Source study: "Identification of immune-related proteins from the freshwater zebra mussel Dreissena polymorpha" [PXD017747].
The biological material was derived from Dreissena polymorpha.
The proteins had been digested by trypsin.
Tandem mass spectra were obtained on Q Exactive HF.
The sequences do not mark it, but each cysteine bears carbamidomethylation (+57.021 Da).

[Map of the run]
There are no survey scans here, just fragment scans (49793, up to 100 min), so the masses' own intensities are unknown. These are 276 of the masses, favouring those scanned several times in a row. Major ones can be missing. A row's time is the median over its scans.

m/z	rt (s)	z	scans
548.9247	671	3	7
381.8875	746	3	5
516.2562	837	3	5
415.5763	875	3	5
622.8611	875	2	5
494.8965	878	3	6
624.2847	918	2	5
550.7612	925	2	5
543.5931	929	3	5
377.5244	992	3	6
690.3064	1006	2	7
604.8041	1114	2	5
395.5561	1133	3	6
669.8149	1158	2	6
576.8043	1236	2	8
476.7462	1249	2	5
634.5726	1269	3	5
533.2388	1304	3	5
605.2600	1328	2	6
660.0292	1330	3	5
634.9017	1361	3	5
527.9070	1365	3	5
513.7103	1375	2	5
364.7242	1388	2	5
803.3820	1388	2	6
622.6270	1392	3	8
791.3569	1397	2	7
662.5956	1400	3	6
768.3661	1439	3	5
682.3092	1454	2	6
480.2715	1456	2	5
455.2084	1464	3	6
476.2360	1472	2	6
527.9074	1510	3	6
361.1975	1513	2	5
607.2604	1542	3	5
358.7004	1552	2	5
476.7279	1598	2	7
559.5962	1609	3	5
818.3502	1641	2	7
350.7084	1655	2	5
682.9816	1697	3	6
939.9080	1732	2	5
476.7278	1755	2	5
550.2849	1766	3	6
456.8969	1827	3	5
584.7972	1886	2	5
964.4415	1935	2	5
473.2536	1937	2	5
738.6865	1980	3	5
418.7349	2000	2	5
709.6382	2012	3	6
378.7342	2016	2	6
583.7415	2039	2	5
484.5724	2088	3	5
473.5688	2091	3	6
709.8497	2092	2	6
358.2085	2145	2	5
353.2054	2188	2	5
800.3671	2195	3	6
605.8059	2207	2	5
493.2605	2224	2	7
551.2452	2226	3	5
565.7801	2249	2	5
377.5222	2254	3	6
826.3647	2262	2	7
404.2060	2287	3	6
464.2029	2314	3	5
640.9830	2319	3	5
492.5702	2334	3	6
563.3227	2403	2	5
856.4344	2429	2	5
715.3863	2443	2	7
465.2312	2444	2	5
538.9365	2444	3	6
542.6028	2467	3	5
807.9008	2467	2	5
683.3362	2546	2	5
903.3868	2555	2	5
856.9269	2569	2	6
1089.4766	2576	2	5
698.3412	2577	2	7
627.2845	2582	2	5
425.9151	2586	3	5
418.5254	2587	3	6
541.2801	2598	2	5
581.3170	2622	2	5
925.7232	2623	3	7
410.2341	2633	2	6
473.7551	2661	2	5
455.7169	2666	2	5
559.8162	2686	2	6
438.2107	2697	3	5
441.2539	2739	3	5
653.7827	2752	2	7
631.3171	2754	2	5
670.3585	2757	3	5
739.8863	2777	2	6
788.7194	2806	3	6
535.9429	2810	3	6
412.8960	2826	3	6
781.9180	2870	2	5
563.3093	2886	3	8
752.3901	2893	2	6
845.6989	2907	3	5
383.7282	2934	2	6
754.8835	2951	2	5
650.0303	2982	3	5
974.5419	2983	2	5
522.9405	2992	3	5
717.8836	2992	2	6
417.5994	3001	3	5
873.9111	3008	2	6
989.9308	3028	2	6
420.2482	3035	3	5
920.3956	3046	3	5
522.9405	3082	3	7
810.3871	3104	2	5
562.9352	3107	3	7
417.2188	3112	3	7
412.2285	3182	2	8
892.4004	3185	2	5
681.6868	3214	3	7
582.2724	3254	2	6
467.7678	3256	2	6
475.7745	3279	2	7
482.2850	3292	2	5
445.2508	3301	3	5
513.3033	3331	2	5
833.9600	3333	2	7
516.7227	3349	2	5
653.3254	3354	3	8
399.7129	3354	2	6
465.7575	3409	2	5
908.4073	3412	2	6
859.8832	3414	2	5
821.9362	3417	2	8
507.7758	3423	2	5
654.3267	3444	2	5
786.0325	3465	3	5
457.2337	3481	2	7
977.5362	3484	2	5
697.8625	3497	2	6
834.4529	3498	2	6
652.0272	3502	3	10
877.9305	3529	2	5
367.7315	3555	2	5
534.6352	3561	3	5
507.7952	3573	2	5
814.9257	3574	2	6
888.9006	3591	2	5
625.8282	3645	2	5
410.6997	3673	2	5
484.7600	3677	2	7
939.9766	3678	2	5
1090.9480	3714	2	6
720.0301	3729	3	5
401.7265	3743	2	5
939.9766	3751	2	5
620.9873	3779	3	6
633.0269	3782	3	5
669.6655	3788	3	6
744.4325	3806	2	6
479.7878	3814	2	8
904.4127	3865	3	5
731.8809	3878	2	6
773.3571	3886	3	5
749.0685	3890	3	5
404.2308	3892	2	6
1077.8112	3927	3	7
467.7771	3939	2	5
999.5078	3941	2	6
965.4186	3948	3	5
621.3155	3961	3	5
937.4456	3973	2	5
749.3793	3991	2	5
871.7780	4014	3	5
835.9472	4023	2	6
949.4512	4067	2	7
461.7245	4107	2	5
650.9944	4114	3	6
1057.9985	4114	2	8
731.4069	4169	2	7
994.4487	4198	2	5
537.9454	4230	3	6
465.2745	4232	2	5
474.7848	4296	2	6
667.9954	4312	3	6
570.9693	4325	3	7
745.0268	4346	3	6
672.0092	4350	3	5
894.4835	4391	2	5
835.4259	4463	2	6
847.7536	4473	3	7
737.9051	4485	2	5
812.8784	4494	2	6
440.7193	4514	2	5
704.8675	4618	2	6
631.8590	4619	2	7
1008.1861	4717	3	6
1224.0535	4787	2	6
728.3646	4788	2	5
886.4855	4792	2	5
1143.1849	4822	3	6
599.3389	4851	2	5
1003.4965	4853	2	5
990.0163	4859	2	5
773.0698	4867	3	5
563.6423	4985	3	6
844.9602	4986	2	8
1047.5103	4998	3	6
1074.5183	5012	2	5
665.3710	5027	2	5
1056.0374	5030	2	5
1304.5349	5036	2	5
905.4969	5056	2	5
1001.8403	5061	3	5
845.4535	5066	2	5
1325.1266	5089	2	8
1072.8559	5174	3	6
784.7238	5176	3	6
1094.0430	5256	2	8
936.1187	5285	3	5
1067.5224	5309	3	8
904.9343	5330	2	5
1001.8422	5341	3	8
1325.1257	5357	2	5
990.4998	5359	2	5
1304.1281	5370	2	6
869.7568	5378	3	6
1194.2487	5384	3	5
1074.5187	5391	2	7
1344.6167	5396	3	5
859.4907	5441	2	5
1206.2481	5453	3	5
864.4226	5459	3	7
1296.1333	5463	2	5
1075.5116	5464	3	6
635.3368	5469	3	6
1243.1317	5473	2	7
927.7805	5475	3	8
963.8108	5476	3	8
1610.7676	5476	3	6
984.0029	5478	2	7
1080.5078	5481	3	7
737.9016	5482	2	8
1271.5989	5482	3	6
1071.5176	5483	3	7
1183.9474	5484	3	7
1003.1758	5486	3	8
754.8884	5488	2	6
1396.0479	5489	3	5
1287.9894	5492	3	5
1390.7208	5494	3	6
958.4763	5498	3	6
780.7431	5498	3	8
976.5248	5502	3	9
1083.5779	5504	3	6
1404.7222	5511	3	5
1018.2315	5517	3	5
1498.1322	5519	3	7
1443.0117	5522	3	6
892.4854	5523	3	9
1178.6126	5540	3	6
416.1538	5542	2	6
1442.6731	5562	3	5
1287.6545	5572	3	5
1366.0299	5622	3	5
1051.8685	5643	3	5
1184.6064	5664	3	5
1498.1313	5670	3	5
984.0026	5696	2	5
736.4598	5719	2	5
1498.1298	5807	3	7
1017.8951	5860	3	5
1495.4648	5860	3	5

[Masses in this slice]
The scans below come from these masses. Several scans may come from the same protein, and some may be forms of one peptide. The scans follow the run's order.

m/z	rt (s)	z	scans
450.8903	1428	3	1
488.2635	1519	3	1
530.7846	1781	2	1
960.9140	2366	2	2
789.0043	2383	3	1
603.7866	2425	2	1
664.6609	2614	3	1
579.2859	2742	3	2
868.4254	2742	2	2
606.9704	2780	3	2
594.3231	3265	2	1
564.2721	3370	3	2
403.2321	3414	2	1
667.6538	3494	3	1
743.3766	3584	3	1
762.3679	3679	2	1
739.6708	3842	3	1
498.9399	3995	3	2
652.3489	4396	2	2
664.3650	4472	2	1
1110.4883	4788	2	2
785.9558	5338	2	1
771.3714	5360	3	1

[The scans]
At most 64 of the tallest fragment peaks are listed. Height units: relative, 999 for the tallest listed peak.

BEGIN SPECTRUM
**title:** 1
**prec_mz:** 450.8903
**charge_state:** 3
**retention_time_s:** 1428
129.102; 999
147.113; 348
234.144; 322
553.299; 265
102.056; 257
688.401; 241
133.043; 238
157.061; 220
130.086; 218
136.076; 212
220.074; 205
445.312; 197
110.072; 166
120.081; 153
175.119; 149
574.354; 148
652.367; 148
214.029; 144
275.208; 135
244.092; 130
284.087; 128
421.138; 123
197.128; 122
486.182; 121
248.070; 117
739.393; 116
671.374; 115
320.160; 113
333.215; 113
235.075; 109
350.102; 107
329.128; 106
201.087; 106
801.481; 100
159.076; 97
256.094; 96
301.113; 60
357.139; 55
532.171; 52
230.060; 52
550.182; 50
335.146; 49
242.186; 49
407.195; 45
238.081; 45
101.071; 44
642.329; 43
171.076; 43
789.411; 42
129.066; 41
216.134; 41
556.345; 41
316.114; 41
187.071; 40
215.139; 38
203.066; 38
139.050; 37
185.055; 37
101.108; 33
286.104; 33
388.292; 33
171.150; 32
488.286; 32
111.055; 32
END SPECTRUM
Assignments: 147.113 -> y1 +K, 275.208 -> y2 +K, 388.292 -> y3 +L, 445.312 -> y4 +G, 574.354 -> y5 +E, 688.401 -> y6 +N, 801.481 -> y7 +I, 235.075 -> b2 +M[Oxidation]S, 350.102 -> b3 +D, 421.138 -> b4 +A, 550.182 -> b5 +E, 129.102 -> y1-H2O, 130.086 -> y1-NH3, 556.345 -> y5-H2O, 671.374 -> y6-NH3, 171.076 -> b2-CH4SO, 286.104 -> b3-CH4SO, 357.139 -> b4-CH4SO, 486.182 -> b5-CH4SO, 532.171 -> b5-H2O, 301.113 -> int NEG, 316.114 -> int DAE, 101.108 -> immonium K, 102.056 -> immonium E
Top candidate: M[Oxidation]SDAEINEGLKK (prob. 99%)
Further peaks fit a co-eluting peptide: CSVGYVSK (2+), giving 234.144 -> y2, 248.070 -> b2, 333.215 -> y3, 553.299 -> y5, 652.367 -> y6, 739.393 -> y7

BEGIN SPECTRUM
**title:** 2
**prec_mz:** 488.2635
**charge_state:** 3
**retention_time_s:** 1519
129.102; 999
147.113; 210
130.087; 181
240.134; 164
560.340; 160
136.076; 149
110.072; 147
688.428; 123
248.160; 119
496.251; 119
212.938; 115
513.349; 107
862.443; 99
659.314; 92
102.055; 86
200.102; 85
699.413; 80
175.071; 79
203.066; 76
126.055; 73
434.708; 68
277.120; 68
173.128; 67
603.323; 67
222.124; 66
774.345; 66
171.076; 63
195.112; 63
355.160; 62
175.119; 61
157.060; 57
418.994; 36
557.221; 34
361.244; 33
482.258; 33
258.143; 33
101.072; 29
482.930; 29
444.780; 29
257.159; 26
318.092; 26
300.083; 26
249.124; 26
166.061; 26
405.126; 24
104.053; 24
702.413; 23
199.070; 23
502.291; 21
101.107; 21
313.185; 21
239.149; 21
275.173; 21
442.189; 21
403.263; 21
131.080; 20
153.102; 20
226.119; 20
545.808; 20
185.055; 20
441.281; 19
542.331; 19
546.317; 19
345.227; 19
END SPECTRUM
Assignments: 147.113 -> y1 +K, 248.160 -> y2 +T, 361.244 -> y3 +L, 560.340 -> y5 +AQ, 688.428 -> y6 +K, 444.780 -> y8^2 +SL, 502.291 -> y9^2 +D, 545.808 -> y10^2 +S, 603.323 -> y11^2 +D, 258.143 -> b2 +EK, 129.102 -> y1-H2O, 130.087 -> y1-NH3, 542.331 -> y5-H2O, 240.134 -> b2-H2O, 355.160 -> b3-H2O, 442.189 -> b4-H2O, 557.221 -> b5-H2O, 102.055 -> a1, 482.258 -> precursor-H2O^3, 300.083 -> int DSD-H2O, 313.185 -> int AQL, 318.092 -> int DSD, 405.126 -> int DSDS, 441.281 -> int LKAQ, 101.072 -> immonium Q, 101.107 -> immonium K
Top candidate: EKDSDSLKAQLTK (prob. 99%)

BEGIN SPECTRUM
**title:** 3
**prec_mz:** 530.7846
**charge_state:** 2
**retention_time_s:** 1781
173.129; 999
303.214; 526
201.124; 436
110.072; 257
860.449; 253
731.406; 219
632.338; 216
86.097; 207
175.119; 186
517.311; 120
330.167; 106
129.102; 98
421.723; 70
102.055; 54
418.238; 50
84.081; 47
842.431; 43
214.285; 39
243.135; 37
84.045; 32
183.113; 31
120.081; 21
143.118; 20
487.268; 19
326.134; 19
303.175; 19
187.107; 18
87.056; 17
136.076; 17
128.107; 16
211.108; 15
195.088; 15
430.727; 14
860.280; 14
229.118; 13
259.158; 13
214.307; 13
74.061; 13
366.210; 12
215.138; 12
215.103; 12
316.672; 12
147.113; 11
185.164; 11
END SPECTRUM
Assignments: 175.119 -> y1 +R, 303.214 -> y2 +K, 418.238 -> y3 +D, 517.311 -> y4 +V, 259.158 -> y4^2, 632.338 -> y5 +D, 316.672 -> y5^2, 731.406 -> y6 +V, 366.210 -> y6^2, 860.449 -> y7 +E, 430.727 -> y7^2, 487.268 -> y8^2 +L, 201.124 -> b2 +SL, 330.167 -> b3 +E, 842.431 -> y7-H2O, 421.723 -> y7-H2O^2, 183.113 -> b2-H2O, 173.129 -> a2, 187.107 -> int VD-CO, 211.108 -> int EV-H2O, 215.103 -> int VD, 215.138 -> int LE-CO, 229.118 -> int EV, 243.135 -> int LE, 84.045 -> immonium E-H2O, 84.081 -> immonium K-NH3, 86.097 -> immonium L/I, 102.055 -> immonium E
Top candidate: SLEVDVDKR (prob. 99%)

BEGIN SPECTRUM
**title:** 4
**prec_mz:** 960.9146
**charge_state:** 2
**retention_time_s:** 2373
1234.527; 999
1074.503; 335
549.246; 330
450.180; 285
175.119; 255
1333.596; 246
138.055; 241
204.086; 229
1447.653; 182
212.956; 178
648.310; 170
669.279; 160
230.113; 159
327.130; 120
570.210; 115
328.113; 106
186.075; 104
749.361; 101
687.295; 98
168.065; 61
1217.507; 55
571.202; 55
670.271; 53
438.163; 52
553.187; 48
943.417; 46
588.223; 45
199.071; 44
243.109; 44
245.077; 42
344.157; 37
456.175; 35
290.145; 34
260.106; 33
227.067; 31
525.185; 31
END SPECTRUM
Assignments: 175.119 -> y1 +R, 290.145 -> y2 +D, 450.180 -> y3 +C, 549.246 -> y4 +V, 648.310 -> y5 +V, 749.361 -> y6 +T, 1074.503 -> y9 +NPN, 1234.527 -> y10 +C, 1333.596 -> y11 +V, 1447.653 -> y12 +N, 245.077 -> b2 +ED, 588.223 -> b5 +TQN, 687.295 -> b6 +V, 943.417 -> y8-NH3, 1217.507 -> y10-NH3, 227.067 -> b2-H2O, 328.113 -> b3-H2O, 456.175 -> b4-H2O, 570.210 -> b5-H2O, 571.202 -> b5-NH3, 669.279 -> b6-H2O, 670.271 -> b6-NH3, 230.113 -> int TQ, 243.109 -> int QN, 260.106 -> int VC, 344.157 -> int TQN
Top candidate: EDTQNVCNPNTVVCDR (prob. 99%)

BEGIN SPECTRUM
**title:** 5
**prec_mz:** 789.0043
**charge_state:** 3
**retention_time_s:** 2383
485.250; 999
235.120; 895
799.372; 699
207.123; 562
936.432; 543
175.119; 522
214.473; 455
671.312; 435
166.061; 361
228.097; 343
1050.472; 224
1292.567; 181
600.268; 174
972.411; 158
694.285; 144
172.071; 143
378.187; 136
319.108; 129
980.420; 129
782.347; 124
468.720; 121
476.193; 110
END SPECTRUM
Assignments: 175.119 -> y1 +R, 485.250 -> y3 +FY, 600.268 -> y4 +D, 671.312 -> y5 +A, 799.372 -> y6 +Q, 936.432 -> y7 +H, 468.720 -> y7^2, 1050.472 -> y8 +N, 1292.567 -> y10 +NQ, 980.420 -> y15^2, 172.071 -> b2 +GN, 782.347 -> y6-NH3, 476.193 -> b5-NH3, 207.123 -> int PH-CO, 235.120 -> int PH, 319.108 -> int SCA
Top candidate: GNPHSCAWYNQNHQADFYR (prob. 99%)

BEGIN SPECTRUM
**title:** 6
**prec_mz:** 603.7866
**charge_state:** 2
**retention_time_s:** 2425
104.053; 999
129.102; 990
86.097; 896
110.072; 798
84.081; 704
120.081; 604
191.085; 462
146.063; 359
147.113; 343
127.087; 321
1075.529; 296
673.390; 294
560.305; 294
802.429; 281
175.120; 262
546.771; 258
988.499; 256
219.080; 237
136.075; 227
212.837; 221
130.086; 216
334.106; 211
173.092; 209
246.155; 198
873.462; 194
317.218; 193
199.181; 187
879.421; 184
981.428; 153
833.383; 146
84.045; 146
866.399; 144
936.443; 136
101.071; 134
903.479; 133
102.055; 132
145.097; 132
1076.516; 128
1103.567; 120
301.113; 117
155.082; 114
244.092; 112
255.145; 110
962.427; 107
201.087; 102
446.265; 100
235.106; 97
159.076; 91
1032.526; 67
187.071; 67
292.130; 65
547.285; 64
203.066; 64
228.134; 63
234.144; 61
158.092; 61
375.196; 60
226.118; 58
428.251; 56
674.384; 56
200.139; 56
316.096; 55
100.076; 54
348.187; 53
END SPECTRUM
Assignments: 147.113 -> y1 +K, 317.218 -> y3 +GL, 446.265 -> y4 +E, 560.305 -> y5 +N, 673.390 -> y6 +I, 802.429 -> y7 +E, 873.462 -> y8 +A, 988.499 -> y9 +D, 1075.529 -> y10 +S, 219.080 -> b2 +MS, 334.106 -> b3 +D, 129.102 -> y1-H2O, 130.086 -> y1-NH3, 428.251 -> y4-H2O, 316.096 -> b3-H2O, 191.085 -> a2, 301.113 -> int NEG, 84.045 -> immonium E-H2O, 84.081 -> immonium K-NH3, 86.097 -> immonium L/I, 102.055 -> immonium E, 104.053 -> immonium M
Top candidate: MSDAEINEGLK (prob. 99%)

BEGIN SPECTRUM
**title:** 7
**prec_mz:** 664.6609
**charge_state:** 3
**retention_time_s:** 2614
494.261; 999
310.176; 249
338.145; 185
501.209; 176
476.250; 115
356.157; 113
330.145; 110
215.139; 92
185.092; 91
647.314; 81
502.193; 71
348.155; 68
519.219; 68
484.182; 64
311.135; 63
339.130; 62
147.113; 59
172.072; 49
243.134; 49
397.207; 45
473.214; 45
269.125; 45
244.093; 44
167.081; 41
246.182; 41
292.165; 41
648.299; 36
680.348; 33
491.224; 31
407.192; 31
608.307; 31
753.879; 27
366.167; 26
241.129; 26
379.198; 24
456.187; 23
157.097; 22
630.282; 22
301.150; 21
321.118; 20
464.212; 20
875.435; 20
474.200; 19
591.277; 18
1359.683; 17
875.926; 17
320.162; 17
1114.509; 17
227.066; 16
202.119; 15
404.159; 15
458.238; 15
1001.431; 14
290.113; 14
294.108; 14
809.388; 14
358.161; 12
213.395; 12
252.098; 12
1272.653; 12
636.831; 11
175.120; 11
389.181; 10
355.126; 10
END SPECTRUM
Assignments: 147.113 -> y1 +K, 246.182 -> y2 +V, 1272.653 -> y12, 636.831 -> y12^2, 1359.683 -> y13 +S, 680.348 -> y13^2, 753.879 -> y14^2 +F, 243.134 -> b2 +LE, 358.161 -> b3 +D, 809.388 -> y15-NH3^2, 215.139 -> a2
Top candidate: LEDQFSGDDSSRQPALVK (prob. 40%)

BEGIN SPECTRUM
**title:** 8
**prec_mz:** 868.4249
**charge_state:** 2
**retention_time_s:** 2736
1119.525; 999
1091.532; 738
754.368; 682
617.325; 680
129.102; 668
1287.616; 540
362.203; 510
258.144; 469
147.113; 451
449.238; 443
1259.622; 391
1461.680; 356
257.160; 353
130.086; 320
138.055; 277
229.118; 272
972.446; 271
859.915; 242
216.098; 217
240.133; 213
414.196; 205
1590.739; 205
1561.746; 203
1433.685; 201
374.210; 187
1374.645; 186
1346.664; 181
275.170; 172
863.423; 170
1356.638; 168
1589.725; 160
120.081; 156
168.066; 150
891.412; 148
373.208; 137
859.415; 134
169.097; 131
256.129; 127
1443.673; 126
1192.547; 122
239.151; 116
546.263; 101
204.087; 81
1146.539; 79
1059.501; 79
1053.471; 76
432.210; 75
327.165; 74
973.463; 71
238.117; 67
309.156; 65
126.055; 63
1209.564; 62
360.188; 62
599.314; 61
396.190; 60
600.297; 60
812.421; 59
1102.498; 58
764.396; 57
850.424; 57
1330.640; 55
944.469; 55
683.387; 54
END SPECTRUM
Assignments: 147.113 -> y1 +K, 275.170 -> y2 +Q, 362.203 -> y3 +S, 449.238 -> y4 +S, 617.325 -> y6 +PA, 764.396 -> y7 +F, 1053.471 -> y9 +EC, 1209.564 -> y10 +R, 754.368 -> y13^2 +ANI, 229.118 -> b2 +LD, 414.196 -> b4 +AN, 683.387 -> b6 +IR, 812.421 -> b7 +E, 972.446 -> b8 +C, 1119.525 -> b9 +F, 1287.616 -> b11 +PA, 1374.645 -> b12 +S, 1461.680 -> b13 +S, 1589.725 -> b14 +Q, 129.102 -> y1-H2O, 130.086 -> y1-NH3, 257.160 -> y2-H2O, 258.144 -> y2-NH3, 432.210 -> y4-NH3, 599.314 -> y6-H2O, 600.297 -> y6-NH3, 1192.547 -> y10-NH3, 396.190 -> b4-H2O, 1102.498 -> b9-NH3, 1356.638 -> b12-H2O, 1443.673 -> b13-H2O, 1091.532 -> a9, 1259.622 -> a11, 1433.685 -> a13, 1561.746 -> a14, 859.415 -> precursor-H2O^2, 859.915 -> precursor-NH3^2, 169.097 -> int PA, 216.098 -> int SQ, 238.117 -> int PAS-H2O, 256.129 -> int PAS, 120.081 -> immonium F, 1590.739 -> b14 isotope
Top candidate: LDANIRECFPASSQK (prob. 99%)

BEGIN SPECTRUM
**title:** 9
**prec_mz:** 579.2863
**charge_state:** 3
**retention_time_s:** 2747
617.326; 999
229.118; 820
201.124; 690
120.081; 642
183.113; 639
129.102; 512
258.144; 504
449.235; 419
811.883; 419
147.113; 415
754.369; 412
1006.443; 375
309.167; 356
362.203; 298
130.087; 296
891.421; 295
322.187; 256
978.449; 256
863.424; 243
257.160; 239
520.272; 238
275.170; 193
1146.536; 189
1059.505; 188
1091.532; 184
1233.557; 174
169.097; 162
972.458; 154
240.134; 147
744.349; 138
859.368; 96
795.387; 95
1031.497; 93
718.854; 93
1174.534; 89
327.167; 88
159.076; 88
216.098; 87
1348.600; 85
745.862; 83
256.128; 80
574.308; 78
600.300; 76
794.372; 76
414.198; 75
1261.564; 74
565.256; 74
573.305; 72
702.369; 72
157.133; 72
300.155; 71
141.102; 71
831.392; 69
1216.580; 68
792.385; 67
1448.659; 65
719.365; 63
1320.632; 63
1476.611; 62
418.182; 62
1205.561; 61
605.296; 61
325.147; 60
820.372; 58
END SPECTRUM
Same neutral mass as scan 8, in a different charge state and at about the same time. The peaks in common include scan 8's b4, b8, y1, y2, y3, y4, y6 and y13^2.
Assignments: 147.113 -> y1 +K, 275.170 -> y2 +Q, 362.203 -> y3 +S, 449.235 -> y4 +S, 520.272 -> y5 +A, 617.326 -> y6 +P, 309.167 -> y6^2, 718.854 -> y12^2, 754.369 -> y13^2 +A, 811.883 -> y14^2 +D, 229.118 -> b2 +LD, 300.155 -> b3 +A, 414.198 -> b4 +N, 972.458 -> b8, 1216.580 -> b10 +FP, 129.102 -> y1-H2O, 130.087 -> y1-NH3, 257.160 -> y2-H2O, 258.144 -> y2-NH3, 600.300 -> y6-NH3, 745.862 -> y13-NH3^2, 201.124 -> a2, 141.102 -> int PA-CO, 159.076 -> int AS, 169.097 -> int PA, 216.098 -> int SQ, 256.128 -> int PAS, 120.081 -> immonium F
Top candidate: LDANIRECFPASSQK (prob. 99%)

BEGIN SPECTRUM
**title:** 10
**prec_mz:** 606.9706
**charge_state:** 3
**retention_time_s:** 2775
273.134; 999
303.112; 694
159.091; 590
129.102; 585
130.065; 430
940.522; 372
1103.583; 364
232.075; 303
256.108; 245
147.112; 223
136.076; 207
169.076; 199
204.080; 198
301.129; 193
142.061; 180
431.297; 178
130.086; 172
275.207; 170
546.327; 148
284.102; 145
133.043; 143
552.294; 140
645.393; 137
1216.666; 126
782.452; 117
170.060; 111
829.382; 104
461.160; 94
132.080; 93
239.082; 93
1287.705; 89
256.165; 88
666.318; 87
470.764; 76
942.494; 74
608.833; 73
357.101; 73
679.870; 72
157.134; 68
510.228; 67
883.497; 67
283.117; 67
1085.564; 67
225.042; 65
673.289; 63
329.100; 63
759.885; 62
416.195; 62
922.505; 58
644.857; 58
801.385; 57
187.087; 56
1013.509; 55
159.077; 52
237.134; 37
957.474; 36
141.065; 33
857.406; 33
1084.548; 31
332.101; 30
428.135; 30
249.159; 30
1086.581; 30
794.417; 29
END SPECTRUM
Assignments: 147.112 -> y1 +K, 275.207 -> y2 +K, 431.297 -> y4 +GV, 546.327 -> y5 +D, 645.393 -> y6 +V, 782.452 -> y7 +H, 883.497 -> y8 +T, 940.522 -> y9 +G, 470.764 -> y9^2, 1103.583 -> y10 +Y, 552.294 -> y10^2, 1216.666 -> y11 +L, 608.833 -> y11^2, 1287.705 -> y12 +A, 679.870 -> y13^2 +A, 759.885 -> y14^2 +C, 301.129 -> b2 +NW, 461.160 -> b3 +C, 129.102 -> y1-H2O, 130.086 -> y1-NH3, 922.505 -> y9-H2O, 1085.564 -> y10-H2O, 283.117 -> b2-H2O, 284.102 -> b2-NH3, 273.134 -> a2, 141.065 -> int GT-H2O, 159.077 -> int GT, 204.080 -> int CA-CO, 232.075 -> int CA, 237.134 -> int HV, 256.165 -> int AAL, 303.112 -> int CAA, 416.195 -> int CAAL, 133.043 -> immonium C(cam), 136.076 -> immonium Y, 159.091 -> immonium W
Top candidate: NWCAALYGTHVDGVKK (prob. 99%)

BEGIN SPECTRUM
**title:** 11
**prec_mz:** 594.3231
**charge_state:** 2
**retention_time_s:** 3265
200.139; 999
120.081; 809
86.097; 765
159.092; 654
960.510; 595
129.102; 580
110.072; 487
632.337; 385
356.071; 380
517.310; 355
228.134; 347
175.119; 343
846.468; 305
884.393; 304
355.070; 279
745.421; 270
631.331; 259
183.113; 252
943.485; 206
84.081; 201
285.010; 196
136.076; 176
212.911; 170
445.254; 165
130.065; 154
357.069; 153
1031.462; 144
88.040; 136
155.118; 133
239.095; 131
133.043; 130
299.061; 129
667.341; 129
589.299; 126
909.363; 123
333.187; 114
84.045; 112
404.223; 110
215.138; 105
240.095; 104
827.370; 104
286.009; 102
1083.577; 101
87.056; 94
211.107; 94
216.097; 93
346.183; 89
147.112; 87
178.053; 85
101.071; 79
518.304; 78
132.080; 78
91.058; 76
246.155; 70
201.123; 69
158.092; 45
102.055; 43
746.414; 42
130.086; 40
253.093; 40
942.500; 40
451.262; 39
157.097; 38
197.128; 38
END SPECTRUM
Assignments: 175.119 -> y1 +R, 333.187 -> y3 +GT, 404.223 -> y4 +A, 517.310 -> y5 +L, 632.337 -> y6 +D, 745.421 -> y7 +L, 846.468 -> y8 +T, 960.510 -> y9 +N, 228.134 -> b2 +NL, 158.092 -> y1-NH3, 942.500 -> y9-H2O, 943.485 -> y9-NH3, 211.107 -> b2-NH3, 87.056 -> a1, 200.139 -> a2, 86.097 -> immonium L/I, 88.040 -> immonium D
Top candidate: NLNTLDLAGTR (prob. 99%)
Further peaks fit a co-eluting peptide: GVFGCSEYIR (2+), giving 157.097 -> b2, 667.341 -> y5, 827.370 -> y6, 884.393 -> y7, 1031.462 -> y8

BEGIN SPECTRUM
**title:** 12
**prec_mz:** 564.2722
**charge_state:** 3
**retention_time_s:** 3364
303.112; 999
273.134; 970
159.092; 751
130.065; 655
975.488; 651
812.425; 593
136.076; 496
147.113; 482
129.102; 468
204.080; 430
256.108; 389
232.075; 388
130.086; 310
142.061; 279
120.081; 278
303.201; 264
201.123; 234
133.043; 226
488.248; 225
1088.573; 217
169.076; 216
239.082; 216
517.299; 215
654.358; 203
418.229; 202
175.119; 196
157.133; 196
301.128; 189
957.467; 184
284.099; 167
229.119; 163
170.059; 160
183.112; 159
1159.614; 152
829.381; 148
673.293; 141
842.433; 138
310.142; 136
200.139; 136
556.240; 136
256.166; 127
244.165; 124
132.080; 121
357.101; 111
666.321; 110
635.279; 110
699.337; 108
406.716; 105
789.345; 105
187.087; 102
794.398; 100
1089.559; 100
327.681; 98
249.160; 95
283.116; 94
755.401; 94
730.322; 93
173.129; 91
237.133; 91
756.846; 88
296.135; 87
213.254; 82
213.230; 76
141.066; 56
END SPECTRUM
Compared with scan 10, this peptide measures about 128.10 Da lighter. The peaks in common include that scan's b2 and y1. Moved by the same mass: that scan's y4 to 303.201 (y3 here), y5 to 418.229 (y4 here), y6 to 517.299 (y5 here), y7 to 654.358 (y6 here), y8 to 755.401 (y7 here).
Assignments: 147.113 -> y1 +K, 303.201 -> y3 +GV, 418.229 -> y4 +D, 517.299 -> y5 +V, 654.358 -> y6 +H, 327.681 -> y6^2, 755.401 -> y7 +T, 812.425 -> y8 +G, 406.716 -> y8^2, 975.488 -> y9 +Y, 488.248 -> y9^2, 1088.573 -> y10 +L, 1159.614 -> y11 +A, 301.128 -> b2 +NW, 129.102 -> y1-H2O, 130.086 -> y1-NH3, 283.116 -> b2-H2O, 284.099 -> b2-NH3, 273.134 -> a2, 204.080 -> int CA-CO, 232.075 -> int CA, 237.133 -> int HV, 256.166 -> int AAL, 296.135 -> int GTH, 303.112 -> int CAA, 133.043 -> immonium C(cam), 136.076 -> immonium Y, 159.092 -> immonium W
Top candidate: NWCAALYGTHVDGVK (prob. 99%)

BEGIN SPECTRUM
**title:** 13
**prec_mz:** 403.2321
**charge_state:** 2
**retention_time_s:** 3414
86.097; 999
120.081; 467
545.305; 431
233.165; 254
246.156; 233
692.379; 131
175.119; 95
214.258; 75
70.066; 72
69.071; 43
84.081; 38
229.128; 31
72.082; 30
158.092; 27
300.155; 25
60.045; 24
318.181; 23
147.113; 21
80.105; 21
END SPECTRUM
Assignments: 175.119 -> y1 +R, 246.156 -> y2 +A, 545.305 -> y5 +GLE, 692.379 -> y6 +F, 318.181 -> b3 +IFG, 158.092 -> y1-NH3, 229.128 -> y2-NH3, 233.165 -> a2, 300.155 -> int GLE, 86.097 -> immonium L/I, 120.081 -> immonium F
Top candidate: IFGLEAR (prob. 95%)

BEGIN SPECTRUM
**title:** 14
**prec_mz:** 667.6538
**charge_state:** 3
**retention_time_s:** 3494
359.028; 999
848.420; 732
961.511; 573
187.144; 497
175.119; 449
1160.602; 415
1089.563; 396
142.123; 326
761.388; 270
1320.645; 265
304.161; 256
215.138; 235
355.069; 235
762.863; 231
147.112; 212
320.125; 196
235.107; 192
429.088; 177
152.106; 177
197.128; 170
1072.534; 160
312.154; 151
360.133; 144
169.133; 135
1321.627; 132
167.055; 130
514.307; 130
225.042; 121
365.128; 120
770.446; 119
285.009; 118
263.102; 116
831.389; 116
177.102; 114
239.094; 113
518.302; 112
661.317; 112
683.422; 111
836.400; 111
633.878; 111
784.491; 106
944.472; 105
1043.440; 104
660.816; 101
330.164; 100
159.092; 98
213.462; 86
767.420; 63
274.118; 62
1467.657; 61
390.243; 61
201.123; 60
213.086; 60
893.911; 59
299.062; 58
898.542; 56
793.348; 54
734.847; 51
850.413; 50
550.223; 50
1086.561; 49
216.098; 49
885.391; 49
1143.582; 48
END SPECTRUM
Assignments: 175.119 -> y1 +R, 390.243 -> y3 +SK, 518.302 -> y4 +Q, 761.388 -> y6 +NE, 848.420 -> y7 +S, 961.511 -> y8 +L, 1089.563 -> y9 +Q, 1160.602 -> y10 +A, 1320.645 -> y11 +C, 660.816 -> y11^2, 762.863 -> y13^2 +GF, 836.400 -> y14^2 +F, 893.911 -> y15^2 +D, 215.138 -> b2 +LT, 330.164 -> b3 +D, 831.389 -> y7-NH3, 944.472 -> y8-NH3, 1072.534 -> y9-NH3, 1143.582 -> y10-NH3, 885.391 -> y15-NH3^2, 197.128 -> b2-H2O, 312.154 -> b3-H2O, 187.144 -> a2, 201.123 -> int LS, 216.098 -> int QS, 235.107 -> int DF-CO, 263.102 -> int DF, 320.125 -> int DFG, 360.133 -> int CAQ, 365.128 -> int GFC, 661.317 -> y11^2 isotope
Top candidate: LTDFGFCAQLSNEQSKR (prob. 99%)

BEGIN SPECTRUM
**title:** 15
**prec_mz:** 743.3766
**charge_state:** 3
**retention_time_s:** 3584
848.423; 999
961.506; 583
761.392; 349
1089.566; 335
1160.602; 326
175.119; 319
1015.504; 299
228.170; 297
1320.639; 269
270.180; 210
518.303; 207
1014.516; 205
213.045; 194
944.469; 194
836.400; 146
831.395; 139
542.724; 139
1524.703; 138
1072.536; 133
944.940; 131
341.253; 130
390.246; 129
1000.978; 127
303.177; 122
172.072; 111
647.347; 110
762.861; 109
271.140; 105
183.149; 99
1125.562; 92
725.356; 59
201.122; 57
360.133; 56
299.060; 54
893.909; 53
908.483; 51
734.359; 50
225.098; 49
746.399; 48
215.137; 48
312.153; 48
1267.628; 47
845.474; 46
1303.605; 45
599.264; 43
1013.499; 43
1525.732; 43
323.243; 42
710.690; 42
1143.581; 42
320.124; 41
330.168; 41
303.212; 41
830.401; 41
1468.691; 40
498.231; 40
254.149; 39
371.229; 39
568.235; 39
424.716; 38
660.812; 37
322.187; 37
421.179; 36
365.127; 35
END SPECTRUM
Against scan 14, this peptide measures about 227.17 Da heavier. Recurring here: that scan's y8, y9, y10, y11, y11^2, y13^2, y14^2 and y15^2.
Assignments: 175.119 -> y1 +R, 303.212 -> y2 +K, 390.246 -> y3 +S, 518.303 -> y4 +Q, 647.347 -> y5 +E, 761.392 -> y6 +N, 848.423 -> y7 +S, 424.716 -> y7^2, 961.506 -> y8 +L, 1089.566 -> y9 +Q, 1160.602 -> y10 +A, 1320.639 -> y11 +C, 660.812 -> y11^2, 1524.703 -> y13 +GF, 762.861 -> y13^2, 836.400 -> y14^2 +F, 893.909 -> y15^2 +D, 1000.978 -> y17^2 +LT, 228.170 -> b2 +VK, 341.253 -> b3 +L, 908.483 -> b8, 1267.628 -> b11 +CAQ, 734.359 -> b13^2 +LS, 830.401 -> y7-H2O, 831.395 -> y7-NH3, 944.469 -> y8-NH3, 1072.536 -> y9-NH3, 1143.581 -> y10-NH3, 1303.605 -> y11-NH3, 323.243 -> b3-H2O, 725.356 -> b13-H2O^2, 201.122 -> int LS, 215.137 -> int LT, 312.153 -> int LTD-H2O, 320.124 -> int DFG, 330.168 -> int LTD, 360.133 -> int CAQ, 365.127 -> int GFC
Top candidate: VKLTDFGFCAQLSNEQSKR (prob. 99%)

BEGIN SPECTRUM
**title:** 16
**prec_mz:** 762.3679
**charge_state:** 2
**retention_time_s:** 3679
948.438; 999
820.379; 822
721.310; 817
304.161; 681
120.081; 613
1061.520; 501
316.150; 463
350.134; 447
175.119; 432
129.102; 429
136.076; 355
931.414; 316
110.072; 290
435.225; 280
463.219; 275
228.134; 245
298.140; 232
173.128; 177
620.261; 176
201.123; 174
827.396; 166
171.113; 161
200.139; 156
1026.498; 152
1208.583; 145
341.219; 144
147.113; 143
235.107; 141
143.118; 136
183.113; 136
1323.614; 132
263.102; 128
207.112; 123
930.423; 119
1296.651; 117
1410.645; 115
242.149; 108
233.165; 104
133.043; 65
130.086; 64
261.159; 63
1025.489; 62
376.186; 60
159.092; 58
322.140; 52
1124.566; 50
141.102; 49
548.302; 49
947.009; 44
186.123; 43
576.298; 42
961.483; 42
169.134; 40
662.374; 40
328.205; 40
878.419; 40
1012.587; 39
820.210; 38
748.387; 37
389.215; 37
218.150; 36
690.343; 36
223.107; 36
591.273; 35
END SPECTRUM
Assignments: 175.119 -> y1 +R, 304.161 -> y2 +E, 620.261 -> y5 +NSD, 721.310 -> y6 +T, 820.379 -> y7 +V, 948.438 -> y8 +Q, 1061.520 -> y9 +L, 1208.583 -> y10 +F, 1323.614 -> y11 +D, 1410.645 -> y12 +S, 201.123 -> b2 +IS, 316.150 -> b3 +D, 463.219 -> b4 +F, 576.298 -> b5 +L, 930.423 -> y8-H2O, 931.414 -> y8-NH3, 183.113 -> b2-H2O, 298.140 -> b3-H2O, 173.128 -> a2, 435.225 -> a4, 200.139 -> int QV-CO, 228.134 -> int QV, 233.165 -> int FL-CO, 235.107 -> int DF-CO, 242.149 -> int LQ, 261.159 -> int FL, 263.102 -> int DF, 341.219 -> int LQV, 350.134 -> int SDF, 376.186 -> int DFL, 389.215 -> int FLQ, 120.081 -> immonium F
Top candidate: ISDFLQVTNSDER (prob. 99%)

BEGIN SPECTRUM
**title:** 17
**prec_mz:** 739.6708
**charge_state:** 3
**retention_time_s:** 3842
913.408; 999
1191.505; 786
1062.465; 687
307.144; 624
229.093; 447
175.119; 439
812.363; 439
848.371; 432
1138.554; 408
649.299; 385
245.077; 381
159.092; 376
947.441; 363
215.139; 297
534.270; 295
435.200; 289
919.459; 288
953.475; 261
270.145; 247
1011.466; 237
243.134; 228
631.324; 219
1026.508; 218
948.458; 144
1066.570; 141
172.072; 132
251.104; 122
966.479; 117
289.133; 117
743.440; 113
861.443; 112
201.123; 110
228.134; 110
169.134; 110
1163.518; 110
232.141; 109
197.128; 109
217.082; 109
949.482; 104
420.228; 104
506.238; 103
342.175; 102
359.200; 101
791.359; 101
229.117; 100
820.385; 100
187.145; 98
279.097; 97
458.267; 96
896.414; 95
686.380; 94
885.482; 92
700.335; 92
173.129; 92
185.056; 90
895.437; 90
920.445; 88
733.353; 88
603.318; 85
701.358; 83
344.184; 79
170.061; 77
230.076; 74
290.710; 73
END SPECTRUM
Assignments: -
Top candidate: no reliable match

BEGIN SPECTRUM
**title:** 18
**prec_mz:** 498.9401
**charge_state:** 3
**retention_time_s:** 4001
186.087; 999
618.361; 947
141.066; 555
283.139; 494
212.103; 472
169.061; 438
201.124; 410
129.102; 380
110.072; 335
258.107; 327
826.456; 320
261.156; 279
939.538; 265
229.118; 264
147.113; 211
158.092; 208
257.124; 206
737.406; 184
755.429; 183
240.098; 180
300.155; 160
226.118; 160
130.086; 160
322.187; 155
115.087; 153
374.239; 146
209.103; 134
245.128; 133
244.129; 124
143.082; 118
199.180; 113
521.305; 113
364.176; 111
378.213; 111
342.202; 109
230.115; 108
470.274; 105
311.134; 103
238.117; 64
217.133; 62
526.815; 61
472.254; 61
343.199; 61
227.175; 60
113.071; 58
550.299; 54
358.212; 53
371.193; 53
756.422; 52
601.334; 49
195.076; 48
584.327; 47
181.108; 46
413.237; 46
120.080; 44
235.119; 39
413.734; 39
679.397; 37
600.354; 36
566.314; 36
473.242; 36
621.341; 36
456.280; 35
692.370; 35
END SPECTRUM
Assignments: 147.113 -> y1 +K, 261.156 -> y2 +N, 374.239 -> y3 +L, 521.305 -> y4 +F, 618.361 -> y5 +P, 378.213 -> y6^2 +H, 826.456 -> y7 +A, 413.734 -> y7^2, 939.538 -> y8 +L, 470.274 -> y8^2, 526.815 -> y9^2 +L, 584.327 -> y10^2 +D, 186.087 -> b2 +AN, 257.124 -> b3 +A, 129.102 -> y1-H2O, 130.086 -> y1-NH3, 244.129 -> y2-NH3, 601.334 -> y5-NH3, 169.061 -> b2-NH3, 240.098 -> b3-NH3, 311.134 -> b4-NH3, 158.092 -> a2, 115.087 -> int AA-CO, 143.082 -> int AA, 181.108 -> int AH-CO, 199.180 -> int LL-CO, 201.124 -> int DL-CO, 209.103 -> int AH, 217.133 -> int PF-CO, 227.175 -> int LL, 229.118 -> int DL, 235.119 -> int HP, 245.128 -> int PF, 258.107 -> int AAD, 300.155 -> int ADL, 322.187 -> int LAH, 342.202 -> int DLL, 358.212 -> int PFL, 371.193 -> int AADL, 413.237 -> int ADLL, 472.254 -> int PFLN, 110.072 -> immonium H, 120.080 -> immonium F
Top candidate: ANAADLLAHPFLNK (prob. 99%)

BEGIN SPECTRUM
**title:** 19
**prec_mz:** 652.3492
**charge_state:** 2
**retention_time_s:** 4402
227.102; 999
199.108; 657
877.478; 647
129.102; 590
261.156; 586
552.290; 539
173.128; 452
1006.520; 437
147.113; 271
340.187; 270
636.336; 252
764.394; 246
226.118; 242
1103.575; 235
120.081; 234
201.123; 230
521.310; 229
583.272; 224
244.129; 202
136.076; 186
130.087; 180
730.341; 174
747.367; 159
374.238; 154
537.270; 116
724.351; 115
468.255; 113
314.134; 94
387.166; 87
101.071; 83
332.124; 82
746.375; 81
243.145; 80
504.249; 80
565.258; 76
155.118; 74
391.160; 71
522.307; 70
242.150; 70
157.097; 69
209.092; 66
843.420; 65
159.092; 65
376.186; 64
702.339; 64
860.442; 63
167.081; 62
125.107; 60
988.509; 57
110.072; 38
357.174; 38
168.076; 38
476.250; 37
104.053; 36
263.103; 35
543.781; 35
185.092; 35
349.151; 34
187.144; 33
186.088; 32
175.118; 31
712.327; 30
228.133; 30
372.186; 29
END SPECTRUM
Assignments: 147.113 -> y1 +K, 261.156 -> y2 +N, 374.238 -> y3 +L, 521.310 -> y4 +F, 636.336 -> y5 +D, 764.394 -> y6 +Q, 877.478 -> y7 +L, 1006.520 -> y8 +E, 1103.575 -> y9 +P, 552.290 -> y9^2, 201.123 -> b2 +LS, 129.102 -> y1-H2O, 130.087 -> y1-NH3, 243.145 -> y2-H2O, 244.129 -> y2-NH3, 747.367 -> y6-NH3, 988.509 -> y8-H2O, 543.781 -> y9-NH3^2, 173.128 -> a2, 157.097 -> int SP-CO, 167.081 -> int SP-H2O, 185.092 -> int SP, 199.108 -> int PE-CO, 209.092 -> int PE-H2O, 227.102 -> int PE, 228.133 -> int LN, 242.150 -> int LQ, 263.103 -> int DF, 314.134 -> int SPE, 340.187 -> int PEL, 357.174 -> int LQD, 376.186 -> int DFL, 391.160 -> int QDF, 504.249 -> int LQDF, 583.272 -> int PELQD, 730.341 -> int PELQDF, 101.071 -> immonium Q, 120.081 -> immonium F
Top candidate: LSPELQDFLNK (prob. 99%)

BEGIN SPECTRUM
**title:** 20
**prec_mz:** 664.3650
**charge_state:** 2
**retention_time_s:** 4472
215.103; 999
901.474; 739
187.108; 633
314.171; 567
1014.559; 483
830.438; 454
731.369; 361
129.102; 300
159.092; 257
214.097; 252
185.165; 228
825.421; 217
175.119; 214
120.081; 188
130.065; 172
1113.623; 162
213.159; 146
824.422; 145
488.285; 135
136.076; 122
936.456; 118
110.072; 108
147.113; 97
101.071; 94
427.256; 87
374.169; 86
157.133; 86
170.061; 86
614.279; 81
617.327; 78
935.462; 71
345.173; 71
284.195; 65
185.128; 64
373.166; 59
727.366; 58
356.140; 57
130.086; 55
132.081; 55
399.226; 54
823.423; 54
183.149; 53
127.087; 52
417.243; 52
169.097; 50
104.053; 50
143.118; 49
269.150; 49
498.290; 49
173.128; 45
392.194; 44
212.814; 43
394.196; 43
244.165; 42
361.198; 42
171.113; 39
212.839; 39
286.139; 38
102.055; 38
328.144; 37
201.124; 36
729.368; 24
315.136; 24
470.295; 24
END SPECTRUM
Assignments: 175.119 -> y1 +R, 417.243 -> y3 +LE, 488.285 -> y4 +A, 617.327 -> y5 +E, 731.369 -> y6 +N, 830.438 -> y7 +V, 901.474 -> y8 +A, 1014.559 -> y9 +L, 1113.623 -> y10 +V, 215.103 -> b2 +DV, 314.171 -> b3 +V, 427.256 -> b4 +L, 498.290 -> b5 +A, 823.423 -> b8-NH3, 187.108 -> a2, 470.295 -> a5, 143.118 -> int AV-CO, 157.133 -> int LA-CO, 171.113 -> int AV, 185.128 -> int LA, 185.165 -> int VL-CO, 213.159 -> int VL, 284.195 -> int VLA, 102.055 -> immonium E
Top candidate: DVVLAVNEALER (prob. 99%)

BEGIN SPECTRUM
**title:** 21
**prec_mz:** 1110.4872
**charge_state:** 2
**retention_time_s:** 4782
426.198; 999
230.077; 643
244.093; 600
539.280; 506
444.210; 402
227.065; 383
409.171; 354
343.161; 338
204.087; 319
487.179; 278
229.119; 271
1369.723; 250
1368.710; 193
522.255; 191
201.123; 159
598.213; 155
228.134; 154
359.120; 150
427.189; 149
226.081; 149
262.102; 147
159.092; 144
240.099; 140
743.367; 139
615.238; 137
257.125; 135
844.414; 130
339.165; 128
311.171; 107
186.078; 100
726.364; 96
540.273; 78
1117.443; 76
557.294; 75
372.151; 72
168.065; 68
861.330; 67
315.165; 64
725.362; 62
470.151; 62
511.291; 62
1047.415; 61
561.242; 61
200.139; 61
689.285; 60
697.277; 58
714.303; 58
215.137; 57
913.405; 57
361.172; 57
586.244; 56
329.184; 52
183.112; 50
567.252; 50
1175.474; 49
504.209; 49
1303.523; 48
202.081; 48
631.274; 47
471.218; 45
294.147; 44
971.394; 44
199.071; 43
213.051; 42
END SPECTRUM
Assignments: 262.102 -> y2 +EN, 361.172 -> y3 +V, 230.077 -> b2 +DN, 343.161 -> b3 +L, 444.210 -> b4 +T, 557.294 -> b5 +L, 743.367 -> b6 +W, 844.414 -> b7 +T, 244.093 -> y2-H2O, 471.218 -> y4-H2O, 714.303 -> y6-H2O, 213.051 -> b2-NH3, 426.198 -> b4-H2O, 427.189 -> b4-NH3, 539.280 -> b5-H2O, 540.273 -> b5-NH3, 725.362 -> b6-H2O, 202.081 -> a2, 315.165 -> a3, 200.139 -> int NL-CO, 201.123 -> int VE-CO, 215.137 -> int LT, 228.134 -> int NL, 229.119 -> int VE, 257.125 -> int QQ, 311.171 -> int NLT-H2O, 329.184 -> int NLT, 359.120 -> int QDD, 372.151 -> int QQD, 487.179 -> int QQDD, 159.092 -> immonium W
Top candidate: DNLTLWTSDAQQDDQQVEN (prob. 90%)

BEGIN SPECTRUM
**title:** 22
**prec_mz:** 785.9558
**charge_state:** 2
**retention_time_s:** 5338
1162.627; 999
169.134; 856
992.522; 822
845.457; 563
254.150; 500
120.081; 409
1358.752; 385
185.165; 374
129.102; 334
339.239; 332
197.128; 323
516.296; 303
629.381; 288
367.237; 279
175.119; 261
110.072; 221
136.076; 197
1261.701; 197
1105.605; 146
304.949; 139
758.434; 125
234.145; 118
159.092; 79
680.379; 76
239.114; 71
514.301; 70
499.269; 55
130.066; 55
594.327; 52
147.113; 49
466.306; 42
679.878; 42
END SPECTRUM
Assignments: 175.119 -> y1 +R, 516.296 -> y4 +PML, 629.381 -> y5 +L, 845.457 -> y7 +SE, 992.522 -> y8 +F, 1105.605 -> y9 +L, 1162.627 -> y10 +G, 1261.701 -> y11 +V, 1358.752 -> y12 +P, 679.878 -> y12^2, 466.306 -> b5, 499.269 -> y4-NH3, 185.165 -> a2, 169.134 -> int PV-CO, 197.128 -> int PV, 254.150 -> int PVG, 367.237 -> int IPVG, 514.301 -> int PVGLF, 120.081 -> immonium F
Top candidate: VIPVGLFSELPMLR (prob. 99%)

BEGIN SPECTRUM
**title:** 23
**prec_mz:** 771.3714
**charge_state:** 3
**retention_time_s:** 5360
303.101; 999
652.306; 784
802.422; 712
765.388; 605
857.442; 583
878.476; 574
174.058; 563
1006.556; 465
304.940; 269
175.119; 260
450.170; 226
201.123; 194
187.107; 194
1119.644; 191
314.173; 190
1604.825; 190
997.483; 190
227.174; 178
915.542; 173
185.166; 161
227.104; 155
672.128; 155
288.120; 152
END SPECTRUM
Assignments: 175.119 -> y1 +R, 652.306 -> y5, 765.388 -> y6 +I, 878.476 -> y7 +L, 1119.644 -> y9 +LK, 802.422 -> y13^2, 174.058 -> b1 +[Acetyl]-M, 303.101 -> b2 +E, 450.170 -> b3 +F, 857.442 -> y14-H2O^2, 227.104 -> int PE, 227.174 -> int LI, 314.173 -> int IAE
Top candidate: [Acetyl]-MEFMQPEEELKLIAEYNR (prob. 99%)

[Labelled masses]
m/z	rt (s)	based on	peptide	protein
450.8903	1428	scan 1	M[Oxidation]SDAEINEGLKK	non-specific serine/threonine protein kinase (A0A9D4MPZ4)
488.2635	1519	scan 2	EKDSDSLKAQLTK	14-3-3 domain-containing protein (A0A9D4IB75)
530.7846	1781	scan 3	SLEVDVDKR	non-specific serine/threonine protein kinase (A0A9D4MPZ4)
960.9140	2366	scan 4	EDTQNVCNPNTVVCDR	a variant or close relative of Uncharacterized protein (A0A9D4F8B1)
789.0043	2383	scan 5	GNPHSCAWYNQNHQADFYR	Uncharacterized protein (A0A9D4F8B1)
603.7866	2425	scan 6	MSDAEINEGLK	non-specific serine/threonine protein kinase (A0A9D4MPZ4)
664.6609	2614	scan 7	LEDQFSGDDSSRQPALVK (only a guess)	-
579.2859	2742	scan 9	LDANIRECFPASSQK	Uncharacterized protein (A0A9D4R964)
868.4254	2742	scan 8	LDANIRECFPASSQK	Uncharacterized protein (A0A9D4R964)
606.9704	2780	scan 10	NWCAALYGTHVDGVKK	Uncharacterized protein (A0A9D4R964)
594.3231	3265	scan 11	NLNTLDLAGTR	Uncharacterized protein (A0A9D4GMZ2)
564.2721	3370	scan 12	NWCAALYGTHVDGVK	Uncharacterized protein (A0A9D4R964)
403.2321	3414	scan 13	IFGLEAR	Uncharacterized protein (A0A9D4GMZ2)
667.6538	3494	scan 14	LTDFGFCAQLSNEQSKR	non-specific serine/threonine protein kinase (A0A9D4MPZ4)
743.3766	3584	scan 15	VKLTDFGFCAQLSNEQSKR	non-specific serine/threonine protein kinase (A0A9D4MPZ4)
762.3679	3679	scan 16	ISDFLQVTNSDER	Sulfotransferase domain-containing protein (A0A9D4J975)
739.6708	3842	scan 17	unknown	-
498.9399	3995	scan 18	ANAADLLAHPFLNK	non-specific serine/threonine protein kinase (A0A9D4MPZ4)
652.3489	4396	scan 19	LSPELQDFLNK	non-specific serine/threonine protein kinase (A0A9D4MPZ4)
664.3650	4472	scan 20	DVVLAVNEALER	Adenosine deaminase (A0A9D4HYM2)
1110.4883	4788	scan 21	DNLTLWTSDAQQDDQQVEN	14-3-3 domain-containing protein (A0A9D4IB75)
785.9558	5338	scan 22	VIPVGLFSELPMLR	Uncharacterized protein (A0A9D4GMZ2)
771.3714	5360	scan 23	[Acetyl]-MEFMQPEEELKLIAEYNR	Adenosine deaminase (A0A9D4HYM2)

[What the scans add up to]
- Scans 1, 3, 6, 14, 15, 18 and 19: 7 peptides of non-specific serine/threonine protein kinase (DPMN_004239, A0A9D4MPZ4). These scans cover residues 188-199, 346-364 and 433-466 of its 486 residues.
- Scans 2 and 21: 2 peptides of 14-3-3 domain-containing protein (DPMN_189858, A0A9D4IB75). These scans cover residues 75-87 and 230-248 of its 248 residues.
- Scans 4 and 5: 2 peptides of Uncharacterized protein (DPMN_145280, A0A9D4F8B1) or of its close relatives.
- Scans 8, 9, 10 and 12: 3 peptides of Uncharacterized protein (DPMN_101509, A0A9D4R964). These scans cover residues 86-100 and 115-130 of its 144 residues.
- Scans 11, 13 and 22: 3 peptides of Uncharacterized protein (DPMN_118365, A0A9D4GMZ2). These scans cover residues 149-155, 309-319 and 395-408 of its 981 residues.
- Scans 20 and 23: 2 peptides of Adenosine deaminase (DPMN_046898, A0A9D4HYM2). These scans cover residues 1-18 and 140-151 of its 367 residues.